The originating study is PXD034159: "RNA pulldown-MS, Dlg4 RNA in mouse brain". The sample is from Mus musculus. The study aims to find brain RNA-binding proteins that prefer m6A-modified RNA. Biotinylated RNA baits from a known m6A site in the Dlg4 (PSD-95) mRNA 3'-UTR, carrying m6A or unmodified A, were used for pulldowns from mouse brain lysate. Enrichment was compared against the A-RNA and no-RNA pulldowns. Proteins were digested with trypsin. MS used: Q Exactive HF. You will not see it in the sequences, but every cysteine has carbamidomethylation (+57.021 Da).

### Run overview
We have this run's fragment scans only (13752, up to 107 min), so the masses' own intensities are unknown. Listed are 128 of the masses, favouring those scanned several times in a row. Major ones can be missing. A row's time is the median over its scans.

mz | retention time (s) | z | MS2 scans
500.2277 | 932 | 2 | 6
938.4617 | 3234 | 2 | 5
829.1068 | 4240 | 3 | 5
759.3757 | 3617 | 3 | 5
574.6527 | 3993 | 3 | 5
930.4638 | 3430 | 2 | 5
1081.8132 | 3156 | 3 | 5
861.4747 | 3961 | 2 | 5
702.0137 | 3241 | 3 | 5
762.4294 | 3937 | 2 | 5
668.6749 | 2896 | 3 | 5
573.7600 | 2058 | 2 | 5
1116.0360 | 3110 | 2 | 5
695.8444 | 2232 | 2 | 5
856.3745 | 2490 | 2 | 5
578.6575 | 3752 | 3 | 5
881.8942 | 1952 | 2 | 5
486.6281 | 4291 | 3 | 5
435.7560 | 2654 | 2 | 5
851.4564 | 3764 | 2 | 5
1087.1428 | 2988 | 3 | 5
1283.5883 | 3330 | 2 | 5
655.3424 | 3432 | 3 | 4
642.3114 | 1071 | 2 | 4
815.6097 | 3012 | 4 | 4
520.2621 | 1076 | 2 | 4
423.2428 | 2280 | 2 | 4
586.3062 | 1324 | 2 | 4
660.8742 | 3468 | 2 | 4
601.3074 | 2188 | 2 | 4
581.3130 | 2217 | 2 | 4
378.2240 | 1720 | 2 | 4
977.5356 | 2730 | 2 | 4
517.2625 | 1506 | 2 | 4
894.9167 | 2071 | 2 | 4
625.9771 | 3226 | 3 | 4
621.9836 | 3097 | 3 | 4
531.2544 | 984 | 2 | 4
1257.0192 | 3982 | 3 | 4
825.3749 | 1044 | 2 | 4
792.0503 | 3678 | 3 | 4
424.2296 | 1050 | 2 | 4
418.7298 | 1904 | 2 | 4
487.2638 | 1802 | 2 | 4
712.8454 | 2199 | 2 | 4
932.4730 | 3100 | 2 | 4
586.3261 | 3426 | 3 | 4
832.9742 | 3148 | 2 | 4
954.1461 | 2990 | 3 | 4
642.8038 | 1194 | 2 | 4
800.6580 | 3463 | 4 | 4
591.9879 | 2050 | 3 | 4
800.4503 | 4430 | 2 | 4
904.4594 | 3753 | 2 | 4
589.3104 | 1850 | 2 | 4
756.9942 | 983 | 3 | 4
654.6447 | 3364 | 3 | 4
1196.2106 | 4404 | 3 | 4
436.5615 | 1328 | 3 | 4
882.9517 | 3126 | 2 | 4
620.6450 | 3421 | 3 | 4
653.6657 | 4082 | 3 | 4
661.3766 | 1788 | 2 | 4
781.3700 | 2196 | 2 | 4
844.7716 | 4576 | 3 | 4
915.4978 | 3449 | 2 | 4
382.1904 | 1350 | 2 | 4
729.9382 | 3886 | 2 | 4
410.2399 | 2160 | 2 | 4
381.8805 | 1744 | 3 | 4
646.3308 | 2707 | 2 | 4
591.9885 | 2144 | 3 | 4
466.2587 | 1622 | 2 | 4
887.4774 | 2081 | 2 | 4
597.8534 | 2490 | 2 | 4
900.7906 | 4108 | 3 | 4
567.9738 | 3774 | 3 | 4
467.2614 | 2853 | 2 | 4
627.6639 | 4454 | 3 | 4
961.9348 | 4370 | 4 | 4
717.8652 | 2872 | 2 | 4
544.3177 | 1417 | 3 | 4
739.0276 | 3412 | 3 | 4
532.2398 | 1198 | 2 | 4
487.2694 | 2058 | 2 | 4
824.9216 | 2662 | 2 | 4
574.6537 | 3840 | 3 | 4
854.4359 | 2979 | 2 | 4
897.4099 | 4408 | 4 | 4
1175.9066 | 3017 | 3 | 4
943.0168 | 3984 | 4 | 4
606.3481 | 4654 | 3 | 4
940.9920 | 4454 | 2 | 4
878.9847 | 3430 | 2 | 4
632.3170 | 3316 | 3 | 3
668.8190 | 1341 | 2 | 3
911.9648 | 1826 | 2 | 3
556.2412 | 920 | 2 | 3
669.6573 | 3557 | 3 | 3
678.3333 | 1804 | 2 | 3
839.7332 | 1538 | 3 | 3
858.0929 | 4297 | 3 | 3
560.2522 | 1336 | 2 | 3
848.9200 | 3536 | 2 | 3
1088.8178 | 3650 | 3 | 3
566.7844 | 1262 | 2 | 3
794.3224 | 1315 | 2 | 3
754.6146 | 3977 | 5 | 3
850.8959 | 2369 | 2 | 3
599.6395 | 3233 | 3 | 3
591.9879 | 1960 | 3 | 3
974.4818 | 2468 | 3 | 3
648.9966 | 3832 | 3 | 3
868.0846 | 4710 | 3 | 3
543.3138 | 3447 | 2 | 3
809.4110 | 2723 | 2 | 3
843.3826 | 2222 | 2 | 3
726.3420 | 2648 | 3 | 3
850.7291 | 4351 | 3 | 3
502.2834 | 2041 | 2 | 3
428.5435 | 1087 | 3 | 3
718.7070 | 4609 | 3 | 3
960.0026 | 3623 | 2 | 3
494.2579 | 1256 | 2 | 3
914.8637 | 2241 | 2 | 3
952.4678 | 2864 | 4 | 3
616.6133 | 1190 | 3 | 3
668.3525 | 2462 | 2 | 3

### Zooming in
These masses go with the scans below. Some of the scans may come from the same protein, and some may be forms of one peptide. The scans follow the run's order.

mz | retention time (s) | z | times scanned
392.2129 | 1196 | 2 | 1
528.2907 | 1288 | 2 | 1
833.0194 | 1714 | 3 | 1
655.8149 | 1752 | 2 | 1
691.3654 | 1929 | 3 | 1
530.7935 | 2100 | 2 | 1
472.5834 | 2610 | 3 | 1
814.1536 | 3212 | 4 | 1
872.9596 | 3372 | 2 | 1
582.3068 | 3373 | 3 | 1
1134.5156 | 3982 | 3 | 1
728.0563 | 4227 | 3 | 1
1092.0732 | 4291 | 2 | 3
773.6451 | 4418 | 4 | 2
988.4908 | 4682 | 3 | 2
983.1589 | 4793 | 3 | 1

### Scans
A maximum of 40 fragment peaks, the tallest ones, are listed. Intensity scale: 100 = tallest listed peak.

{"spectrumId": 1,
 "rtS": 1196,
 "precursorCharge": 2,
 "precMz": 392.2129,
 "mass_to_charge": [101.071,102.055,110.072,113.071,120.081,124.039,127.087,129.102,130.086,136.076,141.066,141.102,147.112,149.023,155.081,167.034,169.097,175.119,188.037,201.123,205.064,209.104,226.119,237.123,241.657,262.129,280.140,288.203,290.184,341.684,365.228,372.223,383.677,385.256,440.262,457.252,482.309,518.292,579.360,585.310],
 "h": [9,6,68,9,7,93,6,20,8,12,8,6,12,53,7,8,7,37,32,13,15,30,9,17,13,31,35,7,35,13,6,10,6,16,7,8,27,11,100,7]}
Interpretation: GM[Oxidation]PPPLR
Match confidence: 99%
Protein: RNA-binding protein EWS (Ewsr1, Q61545)
Peaks accounted for:
  141.066 b2-CH4SO
  175.119 y1
  205.064 b2
  241.657 y4++
  288.203 y2
  290.184 y5++
  385.256 y3
  482.309 y4
  579.360 y5

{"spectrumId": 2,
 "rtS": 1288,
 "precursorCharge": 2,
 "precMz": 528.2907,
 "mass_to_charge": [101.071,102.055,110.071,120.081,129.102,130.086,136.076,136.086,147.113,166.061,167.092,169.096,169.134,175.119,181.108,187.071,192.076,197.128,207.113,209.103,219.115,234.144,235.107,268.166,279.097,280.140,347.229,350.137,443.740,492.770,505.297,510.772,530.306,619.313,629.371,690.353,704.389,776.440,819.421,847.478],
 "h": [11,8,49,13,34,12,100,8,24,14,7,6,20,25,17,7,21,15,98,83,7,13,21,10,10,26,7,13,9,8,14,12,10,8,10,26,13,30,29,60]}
Interpretation: AHAFVVQQR
Match confidence: 99%
Protein: Plectin (Plec, Q9QXS1)
Peaks accounted for:
  101.071 Q immonium
  110.071 H immonium
  120.081 F immonium
  175.119 y1
  181.108 a2
  209.103 b2
  280.140 b3
  492.770 y8++
  530.306 y4
  629.371 y5
  776.440 y6
  847.478 y7

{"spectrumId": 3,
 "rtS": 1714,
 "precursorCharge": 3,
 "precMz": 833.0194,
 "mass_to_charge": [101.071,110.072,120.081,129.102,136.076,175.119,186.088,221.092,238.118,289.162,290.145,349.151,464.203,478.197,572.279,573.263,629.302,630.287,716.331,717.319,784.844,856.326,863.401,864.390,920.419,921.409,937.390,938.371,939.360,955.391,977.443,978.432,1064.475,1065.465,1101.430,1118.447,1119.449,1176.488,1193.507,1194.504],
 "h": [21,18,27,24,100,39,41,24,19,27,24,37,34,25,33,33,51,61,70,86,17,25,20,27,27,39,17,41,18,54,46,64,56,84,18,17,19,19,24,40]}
Interpretation: QDHPSSM[Oxidation]GVYGQESGGFSGPGENR as its M+1 isotope
Match confidence: 45%
Next best: QDHPSSM[Oxidation]GVYGQESGGFSGPGEN[Deamidated]R (confidence 35%)
The 1 Da shift has two readings: isotope or deamidation.
Protein: RNA-binding protein EWS (Ewsr1, Q61545), if the peptide is right
Peaks accounted for (best match):
  101.071 a1
  110.072 H immonium
  120.081 F immonium
  136.076 Y immonium
  175.119 y1
  186.088 internal GQ
  221.092 internal YG
  238.118 y4++
  289.162 y2
  349.151 internal YGQ
  572.279 y5
  629.302 y6
  716.331 y7
  856.326 b8
  863.401 y8
  920.419 y9
  937.390 b9-H2O
  938.371 b9-NH3
  955.391 b9
  977.443 y10
  1064.475 y11
  1101.430 b10-NH3
  1118.447 b10
  1119.449 b10 isotope
  1176.488 y12-NH3
  1193.507 y12
  1194.504 y12 isotope

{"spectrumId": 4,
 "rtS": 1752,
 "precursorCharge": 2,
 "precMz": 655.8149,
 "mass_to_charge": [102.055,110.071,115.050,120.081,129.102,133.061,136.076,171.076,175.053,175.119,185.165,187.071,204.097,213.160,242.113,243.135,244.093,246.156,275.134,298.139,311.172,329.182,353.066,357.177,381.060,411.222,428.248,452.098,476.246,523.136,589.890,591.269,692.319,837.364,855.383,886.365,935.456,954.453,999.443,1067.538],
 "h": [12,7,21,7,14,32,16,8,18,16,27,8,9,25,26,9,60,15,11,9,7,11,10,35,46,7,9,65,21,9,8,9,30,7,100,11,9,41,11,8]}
Interpretation: GGELVYTDTEAR
Match confidence: 99%
Protein: Plectin (Plec, Q9QXS1)
Peaks accounted for:
  102.055 E immonium
  115.050 b2
  136.076 Y immonium
  175.119 y1
  185.165 internal LV-CO
  187.071 internal GE
  213.160 internal LV
  243.135 internal EL
  244.093 b3
  246.156 y2
  329.182 a4
  357.177 b4
  476.246 y4
  591.269 y5
  692.319 y6
  855.383 y7
  954.453 y8
  1067.538 y9

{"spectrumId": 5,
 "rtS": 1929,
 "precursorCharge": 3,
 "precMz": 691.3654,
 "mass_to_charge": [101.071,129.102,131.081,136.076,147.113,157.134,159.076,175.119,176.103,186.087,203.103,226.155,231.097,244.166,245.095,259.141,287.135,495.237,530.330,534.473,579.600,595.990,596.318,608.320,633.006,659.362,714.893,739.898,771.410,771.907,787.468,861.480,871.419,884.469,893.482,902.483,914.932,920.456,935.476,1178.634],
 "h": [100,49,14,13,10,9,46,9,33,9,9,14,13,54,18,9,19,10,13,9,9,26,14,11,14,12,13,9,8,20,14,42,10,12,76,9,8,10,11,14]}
Interpretation: TGQPM[Oxidation]IHIYLDKETGKPK
Match confidence: 99%
Protein: RNA-binding protein EWS (Ewsr1, Q61545)
Peaks accounted for:
  101.071 Q immonium
  129.102 y1-H2O
  131.081 a2
  136.076 Y immonium
  147.113 y1
  159.076 b2
  186.087 internal GQ
  203.103 internal ET-CO
  226.155 y2-H2O
  231.097 internal ET
  244.166 y2
  245.095 internal PM[Oxidation]
  259.141 a3
  287.135 b3
  495.237 internal PM[Oxidation]IH
  530.330 y5
  595.990 y15+++
  608.320 internal PM[Oxidation]IHI
  714.893 y12++
  787.468 y7
  861.480 y15-CH4SO++
  893.482 y15++
  1178.634 y10

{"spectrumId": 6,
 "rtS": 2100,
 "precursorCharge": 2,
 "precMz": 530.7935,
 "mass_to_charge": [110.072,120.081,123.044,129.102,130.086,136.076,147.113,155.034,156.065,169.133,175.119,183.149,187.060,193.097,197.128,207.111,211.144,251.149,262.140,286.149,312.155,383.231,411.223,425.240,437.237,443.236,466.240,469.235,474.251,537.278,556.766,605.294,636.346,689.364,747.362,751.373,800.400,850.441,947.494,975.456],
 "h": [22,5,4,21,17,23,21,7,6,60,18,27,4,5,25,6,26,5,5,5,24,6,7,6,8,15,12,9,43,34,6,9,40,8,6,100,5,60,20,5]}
Interpretation: LPVDVAYQR
Match confidence: 99%
Protein: Plectin (Plec, Q9QXS1)
Peaks accounted for:
  136.076 Y immonium
  169.133 internal PV-CO
  175.119 y1
  183.149 a2
  197.128 internal PV
  211.144 b2
  286.149 y2-NH3
  312.155 internal PVD
  411.223 internal PVDV
  425.240 b4
  466.240 y3
  474.251 y8++
  537.278 y4
  636.346 y5
  751.373 y6
  850.441 y7
  947.494 y8

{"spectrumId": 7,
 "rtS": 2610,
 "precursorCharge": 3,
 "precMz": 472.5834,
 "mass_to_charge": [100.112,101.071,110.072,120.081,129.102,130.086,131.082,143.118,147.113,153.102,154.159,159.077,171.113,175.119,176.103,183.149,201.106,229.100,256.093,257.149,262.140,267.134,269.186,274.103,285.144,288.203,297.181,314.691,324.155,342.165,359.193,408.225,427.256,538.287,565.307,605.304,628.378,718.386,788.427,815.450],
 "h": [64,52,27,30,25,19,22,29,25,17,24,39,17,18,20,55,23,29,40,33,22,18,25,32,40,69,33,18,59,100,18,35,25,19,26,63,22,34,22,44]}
Relative to scan 5, the neutral mass is about 656.35 Da lighter. Shared peaks include scan 5's b2 and y1. Shifted by that mass, divided by the ion's charge: scan 5's y15++ to 565.307 (y9++ here).
Interpretation: TGQPMIHIYLDK
Match confidence: 99%
Protein: RNA-binding protein EWS (Ewsr1, Q61545)
Peaks accounted for:
  101.071 Q immonium
  110.072 H immonium
  129.102 y1-H2O
  130.086 y1-NH3
  131.082 a2
  147.113 y1
  159.077 b2
  262.140 y2
  538.287 y4
  565.307 y9++
  788.427 y6

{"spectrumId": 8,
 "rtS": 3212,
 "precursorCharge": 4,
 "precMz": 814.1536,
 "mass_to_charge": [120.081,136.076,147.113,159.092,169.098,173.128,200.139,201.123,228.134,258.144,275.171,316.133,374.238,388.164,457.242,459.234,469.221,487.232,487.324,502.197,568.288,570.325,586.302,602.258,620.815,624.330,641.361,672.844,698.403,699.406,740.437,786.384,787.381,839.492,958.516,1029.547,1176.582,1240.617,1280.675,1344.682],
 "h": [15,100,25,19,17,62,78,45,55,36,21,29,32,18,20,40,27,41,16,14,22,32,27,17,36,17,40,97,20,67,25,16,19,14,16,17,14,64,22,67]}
Interpretation: NITQIAVVM[Oxidation]GSCTAGGAYVPAM[Oxidation]ADENIIVQK
Match confidence: 99%
Protein: Methylcrotonoyl-CoA carboxylase beta chain, mitochondrial (Mccc2, Q3ULD5)
Peaks accounted for:
  136.076 Y immonium
  147.113 y1
  169.098 internal PA
  200.139 a2
  228.134 b2
  258.144 y2-NH3
  275.171 y2
  316.133 internal PAM[Oxidation]
  374.238 y3
  457.242 b4
  487.324 y4
  502.197 internal PAM[Oxidation]AD
  570.325 b5
  641.361 b6
  672.844 y12++
  740.437 b7
  839.492 b8
  958.516 y8
  1029.547 y9
  1176.582 y10
  1344.682 y12

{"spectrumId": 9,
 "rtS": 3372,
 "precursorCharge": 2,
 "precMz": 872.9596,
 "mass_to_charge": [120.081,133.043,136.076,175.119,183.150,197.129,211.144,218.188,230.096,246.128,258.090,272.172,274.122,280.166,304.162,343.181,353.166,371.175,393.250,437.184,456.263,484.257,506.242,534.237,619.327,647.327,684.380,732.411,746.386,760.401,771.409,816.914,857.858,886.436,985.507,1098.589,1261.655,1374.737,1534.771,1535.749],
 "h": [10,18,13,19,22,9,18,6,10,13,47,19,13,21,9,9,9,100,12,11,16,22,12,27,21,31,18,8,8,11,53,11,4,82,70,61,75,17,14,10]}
Interpretation: LPCIYLVDSGGANLPR
Match confidence: 99%
Protein: Methylcrotonoyl-CoA carboxylase beta chain, mitochondrial (Mccc2, Q3ULD5)
Peaks accounted for:
  133.043 C(cam) immonium
  136.076 Y immonium
  175.119 y1
  183.150 a2
  211.144 b2
  230.096 internal PC-CO
  246.128 internal CI-CO
  258.090 internal PC
  272.172 y2
  274.122 internal CI
  343.181 a3
  353.166 b3-H2O
  371.175 b3
  437.184 internal CIY
  456.263 a4
  484.257 b4
  534.237 internal PCIY
  619.327 a5
  647.327 b5
  684.380 y7
  732.411 a6
  746.386 internal PCIYLV
  760.401 b6
  771.409 y8
  886.436 y9
  985.507 y10
  1098.589 y11
  1261.655 y12
  1374.737 y13
  1534.771 y14

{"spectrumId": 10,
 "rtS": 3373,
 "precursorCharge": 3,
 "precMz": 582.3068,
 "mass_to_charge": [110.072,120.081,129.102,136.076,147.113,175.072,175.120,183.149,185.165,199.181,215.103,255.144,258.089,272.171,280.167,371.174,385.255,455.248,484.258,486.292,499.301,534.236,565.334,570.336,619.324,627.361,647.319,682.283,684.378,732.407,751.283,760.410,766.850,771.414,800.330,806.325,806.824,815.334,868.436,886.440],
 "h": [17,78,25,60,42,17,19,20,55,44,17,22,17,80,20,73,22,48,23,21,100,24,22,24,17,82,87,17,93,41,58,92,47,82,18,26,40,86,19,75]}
Same neutral mass as scan 9, at another charge and at about the same time. Recurring here: scan 9's b4, b5, b6, y1, y2, y7, y8 and y9.
Interpretation: LPCIYLVDSGGANLPR
Match confidence: 99%
Protein: Methylcrotonoyl-CoA carboxylase beta chain, mitochondrial (Mccc2, Q3ULD5)
Peaks accounted for:
  136.076 Y immonium
  175.120 y1
  183.149 a2
  215.103 internal VD
  255.144 y2-NH3
  258.089 internal PC
  272.171 y2
  371.174 b3
  385.255 y3
  484.258 b4
  499.301 y4
  534.236 internal PCIY
  570.336 y5
  619.324 a5
  627.361 y6
  647.319 b5
  684.378 y7
  732.407 a6
  760.410 b6
  771.414 y8
  868.436 y9-H2O
  886.440 y9

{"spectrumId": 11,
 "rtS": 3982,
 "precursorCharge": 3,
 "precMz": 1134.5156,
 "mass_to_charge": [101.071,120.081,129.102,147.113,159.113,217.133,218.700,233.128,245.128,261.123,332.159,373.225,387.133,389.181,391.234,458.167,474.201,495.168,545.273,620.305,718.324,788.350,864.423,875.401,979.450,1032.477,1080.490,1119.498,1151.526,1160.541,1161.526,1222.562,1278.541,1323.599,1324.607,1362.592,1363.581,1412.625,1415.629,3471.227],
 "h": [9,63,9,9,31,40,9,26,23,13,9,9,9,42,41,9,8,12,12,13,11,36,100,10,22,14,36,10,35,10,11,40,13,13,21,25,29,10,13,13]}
Interpretation: GADPFKGDPFQSDPFSEQQTAATDPFGGDPFK
Match confidence: 90%
Protein: Epidermal growth factor receptor substrate 15-like 1 (Eps15l1, Q60902)
Peaks accounted for:
  101.071 a2
  120.081 F immonium
  129.102 y1-H2O
  147.113 y1
  217.133 internal PF-CO
  245.128 internal PF
  332.159 internal PFS
  373.225 y3-H2O
  391.234 y3
  474.201 internal PFGGD
  545.273 y5-H2O
  620.305 y6
  788.350 b8
  864.423 y8
  979.450 y9
  1032.477 b10
  1080.490 y10
  1151.526 y11
  1160.541 b11
  1161.526 b22++
  1222.562 y12
  1323.599 y13
  1324.607 y13 isotope
  1362.592 b13

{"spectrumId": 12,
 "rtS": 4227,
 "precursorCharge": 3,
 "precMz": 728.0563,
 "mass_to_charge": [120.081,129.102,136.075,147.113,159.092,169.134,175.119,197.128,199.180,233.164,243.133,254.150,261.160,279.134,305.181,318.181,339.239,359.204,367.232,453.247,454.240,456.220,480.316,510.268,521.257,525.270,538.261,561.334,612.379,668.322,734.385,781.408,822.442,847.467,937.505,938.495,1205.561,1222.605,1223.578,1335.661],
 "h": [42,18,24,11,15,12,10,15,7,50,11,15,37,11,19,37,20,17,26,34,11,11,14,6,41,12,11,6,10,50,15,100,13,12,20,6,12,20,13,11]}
Interpretation: IFGYPVGIIGNNGVLFSESAK
Match confidence: 99%
Protein: Methylcrotonoyl-CoA carboxylase beta chain, mitochondrial (Mccc2, Q3ULD5)
Peaks accounted for:
  120.081 F immonium
  129.102 y1-H2O
  136.075 Y immonium
  147.113 y1
  169.134 internal PV-CO
  197.128 internal PV
  233.164 a2
  254.150 internal PVG
  261.160 b2
  305.181 y3
  318.181 b3
  367.232 internal PVGI
  480.316 internal PVGII
  521.257 y5
  668.322 y6
  734.385 b7
  781.408 y7
  847.467 b8
  937.505 y9
  1222.605 y12

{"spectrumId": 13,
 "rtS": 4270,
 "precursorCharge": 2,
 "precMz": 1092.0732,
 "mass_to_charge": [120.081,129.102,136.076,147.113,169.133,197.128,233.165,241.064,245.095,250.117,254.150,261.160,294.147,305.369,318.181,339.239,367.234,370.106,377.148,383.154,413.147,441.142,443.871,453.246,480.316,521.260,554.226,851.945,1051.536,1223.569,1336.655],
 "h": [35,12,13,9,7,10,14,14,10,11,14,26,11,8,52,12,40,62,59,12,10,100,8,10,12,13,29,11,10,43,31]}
Against scan 12, this peptide measures about 0.98 Da heavier. Shared peaks include scan 12's b2, b3, y1 and y5. Shifted by that mass: that scan's y12 to 1223.569.
Interpretation: IFGYPVGIIGN[Deamidated]NGVLFSESAK
Match confidence: 65%
Next best: IFGYPVGIIGNN[Deamidated]GVLFSESAK (confidence 20%)
Localization is not certain.
Protein: Methylcrotonoyl-CoA carboxylase beta chain, mitochondrial (Mccc2, Q3ULD5)
Peaks accounted for (best match):
  120.081 F immonium
  129.102 y1-H2O
  136.076 Y immonium
  147.113 y1
  233.165 a2
  254.150 internal PVG
  261.160 b2
  318.181 b3
  367.234 internal PVGI
  480.316 internal PVGII
  521.260 y5
  851.945 y17++
  1051.536 y10
  1223.569 y12
  1336.655 y13

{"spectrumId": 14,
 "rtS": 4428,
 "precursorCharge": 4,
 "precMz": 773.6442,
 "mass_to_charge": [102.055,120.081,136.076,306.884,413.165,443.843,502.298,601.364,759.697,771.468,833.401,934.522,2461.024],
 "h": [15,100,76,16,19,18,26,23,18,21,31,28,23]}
Interpretation: KM[Oxidation]DVTIEPSEEPLFPADELYGIVGANLK
Match confidence: 60%
Protein: Methylcrotonoyl-CoA carboxylase beta chain, mitochondrial (Mccc2, Q3ULD5), if the peptide is right
Peaks accounted for:
  102.055 E immonium
  120.081 F immonium
  136.076 Y immonium
  413.165 internal PADE
  502.298 y5
  601.364 y6
  771.468 y8
  833.401 b7
  934.522 y9

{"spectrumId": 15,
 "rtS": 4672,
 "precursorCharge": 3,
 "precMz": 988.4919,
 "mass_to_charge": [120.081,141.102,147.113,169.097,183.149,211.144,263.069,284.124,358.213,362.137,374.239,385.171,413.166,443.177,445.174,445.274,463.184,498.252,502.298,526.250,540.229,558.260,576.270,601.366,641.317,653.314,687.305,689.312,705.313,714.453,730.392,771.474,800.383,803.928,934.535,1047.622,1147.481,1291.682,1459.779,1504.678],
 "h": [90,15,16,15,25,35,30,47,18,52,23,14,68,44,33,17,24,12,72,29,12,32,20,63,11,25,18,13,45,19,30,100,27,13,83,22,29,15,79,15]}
Interpretation: M[Oxidation]DVTIEPSEEPLFPADELYGIVGANLK
Match confidence: 99%
Protein: Methylcrotonoyl-CoA carboxylase beta chain, mitochondrial (Mccc2, Q3ULD5)
Peaks accounted for:
  120.081 F immonium
  141.102 internal PA-CO
  147.113 y1
  169.097 internal PA
  183.149 internal PL-CO
  211.144 internal PL
  263.069 b2
  284.124 internal PAD
  358.213 internal PLF
  362.137 b3
  374.239 y3
  413.166 internal PADE
  443.177 internal EPSE
  445.174 b4-H2O
  445.274 y4
  463.184 b4
  502.298 y5
  526.250 internal PADEL
  540.229 internal PSEEP
  558.260 b5-H2O
  576.270 b5
  601.366 y6
  641.317 b6-CH4SO
  653.314 internal PSEEPL
  687.305 b6-H2O
  689.312 internal PADELY
  705.313 b6
  714.453 y7
  730.392 y14++
  771.474 y8
  803.928 y15++
  934.535 y9
  1047.622 y10
  1147.481 b10
  1291.682 y12
  1459.779 y14
  1504.678 b13

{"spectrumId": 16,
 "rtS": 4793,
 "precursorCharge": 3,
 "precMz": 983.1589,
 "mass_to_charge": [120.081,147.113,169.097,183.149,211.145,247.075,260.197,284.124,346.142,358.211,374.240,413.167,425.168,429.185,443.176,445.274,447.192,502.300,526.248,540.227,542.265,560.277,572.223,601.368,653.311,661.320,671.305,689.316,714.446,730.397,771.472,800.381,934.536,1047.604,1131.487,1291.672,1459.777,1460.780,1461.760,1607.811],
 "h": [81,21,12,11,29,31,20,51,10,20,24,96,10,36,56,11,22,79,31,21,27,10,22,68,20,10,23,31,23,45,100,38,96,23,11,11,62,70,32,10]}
Relative to scan 15, this peptide measures about 16.00 Da lighter. Shared peaks include that scan's y4, y5, y6, y7, y8, y9, y14 and y14++. Shifted by that mass: that scan's b2 to 247.075, b3 to 346.142, b4 to 447.192, b5 to 560.277, b6 to 689.316.
Interpretation: MDVTIEPSEEPLFPADELYGIVGANLK
Match confidence: 99%
Protein: Methylcrotonoyl-CoA carboxylase beta chain, mitochondrial (Mccc2, Q3ULD5)
Peaks accounted for:
  120.081 F immonium
  147.113 y1
  169.097 internal PA
  183.149 internal PL-CO
  211.145 internal PL
  247.075 b2
  260.197 y2
  284.124 internal PAD
  346.142 b3
  358.211 internal PLF
  374.240 y3
  413.167 internal PADE
  429.185 b4-H2O
  443.176 internal EPSE
  445.274 y4
  447.192 b4
  502.300 y5
  526.248 internal PADEL
  540.227 internal PSEEP
  542.265 b5-H2O
  560.277 b5
  601.368 y6
  653.311 internal PSEEPL
  661.320 a6
  671.305 b6-H2O
  689.316 b6
  714.446 y7
  730.397 y14++
  771.472 y8
  934.536 y9
  1131.487 b10
  1459.777 y14
  1460.780 y14 isotope

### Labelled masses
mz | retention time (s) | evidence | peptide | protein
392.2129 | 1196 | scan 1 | GM[Oxidation]PPPLR | Ewsr1
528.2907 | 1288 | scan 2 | AHAFVVQQR | Plec
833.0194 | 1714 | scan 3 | QDHPSSM[Oxidation]GVYGQESGGFSGPGENR as its M+1 isotope (only a guess) | Ewsr1, if the peptide is right
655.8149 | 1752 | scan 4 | GGELVYTDTEAR | Plec
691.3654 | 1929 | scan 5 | TGQPM[Oxidation]IHIYLDKETGKPK | Ewsr1
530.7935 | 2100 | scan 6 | LPVDVAYQR | Plec
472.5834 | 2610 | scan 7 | TGQPMIHIYLDK | Ewsr1
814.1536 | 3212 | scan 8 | NITQIAVVM[Oxidation]GSCTAGGAYVPAM[Oxidation]ADENIIVQK | Mccc2
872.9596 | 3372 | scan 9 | LPCIYLVDSGGANLPR | Mccc2
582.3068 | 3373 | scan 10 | LPCIYLVDSGGANLPR | Mccc2
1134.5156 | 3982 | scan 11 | GADPFKGDPFQSDPFSEQQTAATDPFGGDPFK | Eps15l1
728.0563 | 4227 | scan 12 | IFGYPVGIIGNNGVLFSESAK | Mccc2
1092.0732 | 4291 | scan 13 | IFGYPVGIIGN[Deamidated]NGVLFSESAK (site uncertain) | Mccc2
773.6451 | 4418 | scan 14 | KM[Oxidation]DVTIEPSEEPLFPADELYGIVGANLK (uncertain) | Mccc2, if the peptide is right
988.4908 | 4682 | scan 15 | M[Oxidation]DVTIEPSEEPLFPADELYGIVGANLK | Mccc2
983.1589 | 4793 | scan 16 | MDVTIEPSEEPLFPADELYGIVGANLK | Mccc2

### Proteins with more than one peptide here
- Scans 1, 5 and 7: 3 peptides of RNA-binding protein EWS (Ewsr1, Q61545). These scans cover residues 392-409 and 464-470 of its 655 residues. Scan 3 may belong here too.
- Scans 2, 4 and 6: 3 peptides of Plectin (Plec, Q9QXS1). These scans cover residues 2198-2206, 3035-3046 and 3627-3635 of its 4691 residues.
- Scans 8, 9, 10, 12, 13, 15 and 16: 4 peptides of Methylcrotonoyl-CoA carboxylase beta chain, mitochondrial (Mccc2, Q3ULD5). These scans cover residues 165-180, 205-235, 300-326 and 362-382 of its 563 residues. Scan 14 may belong here too.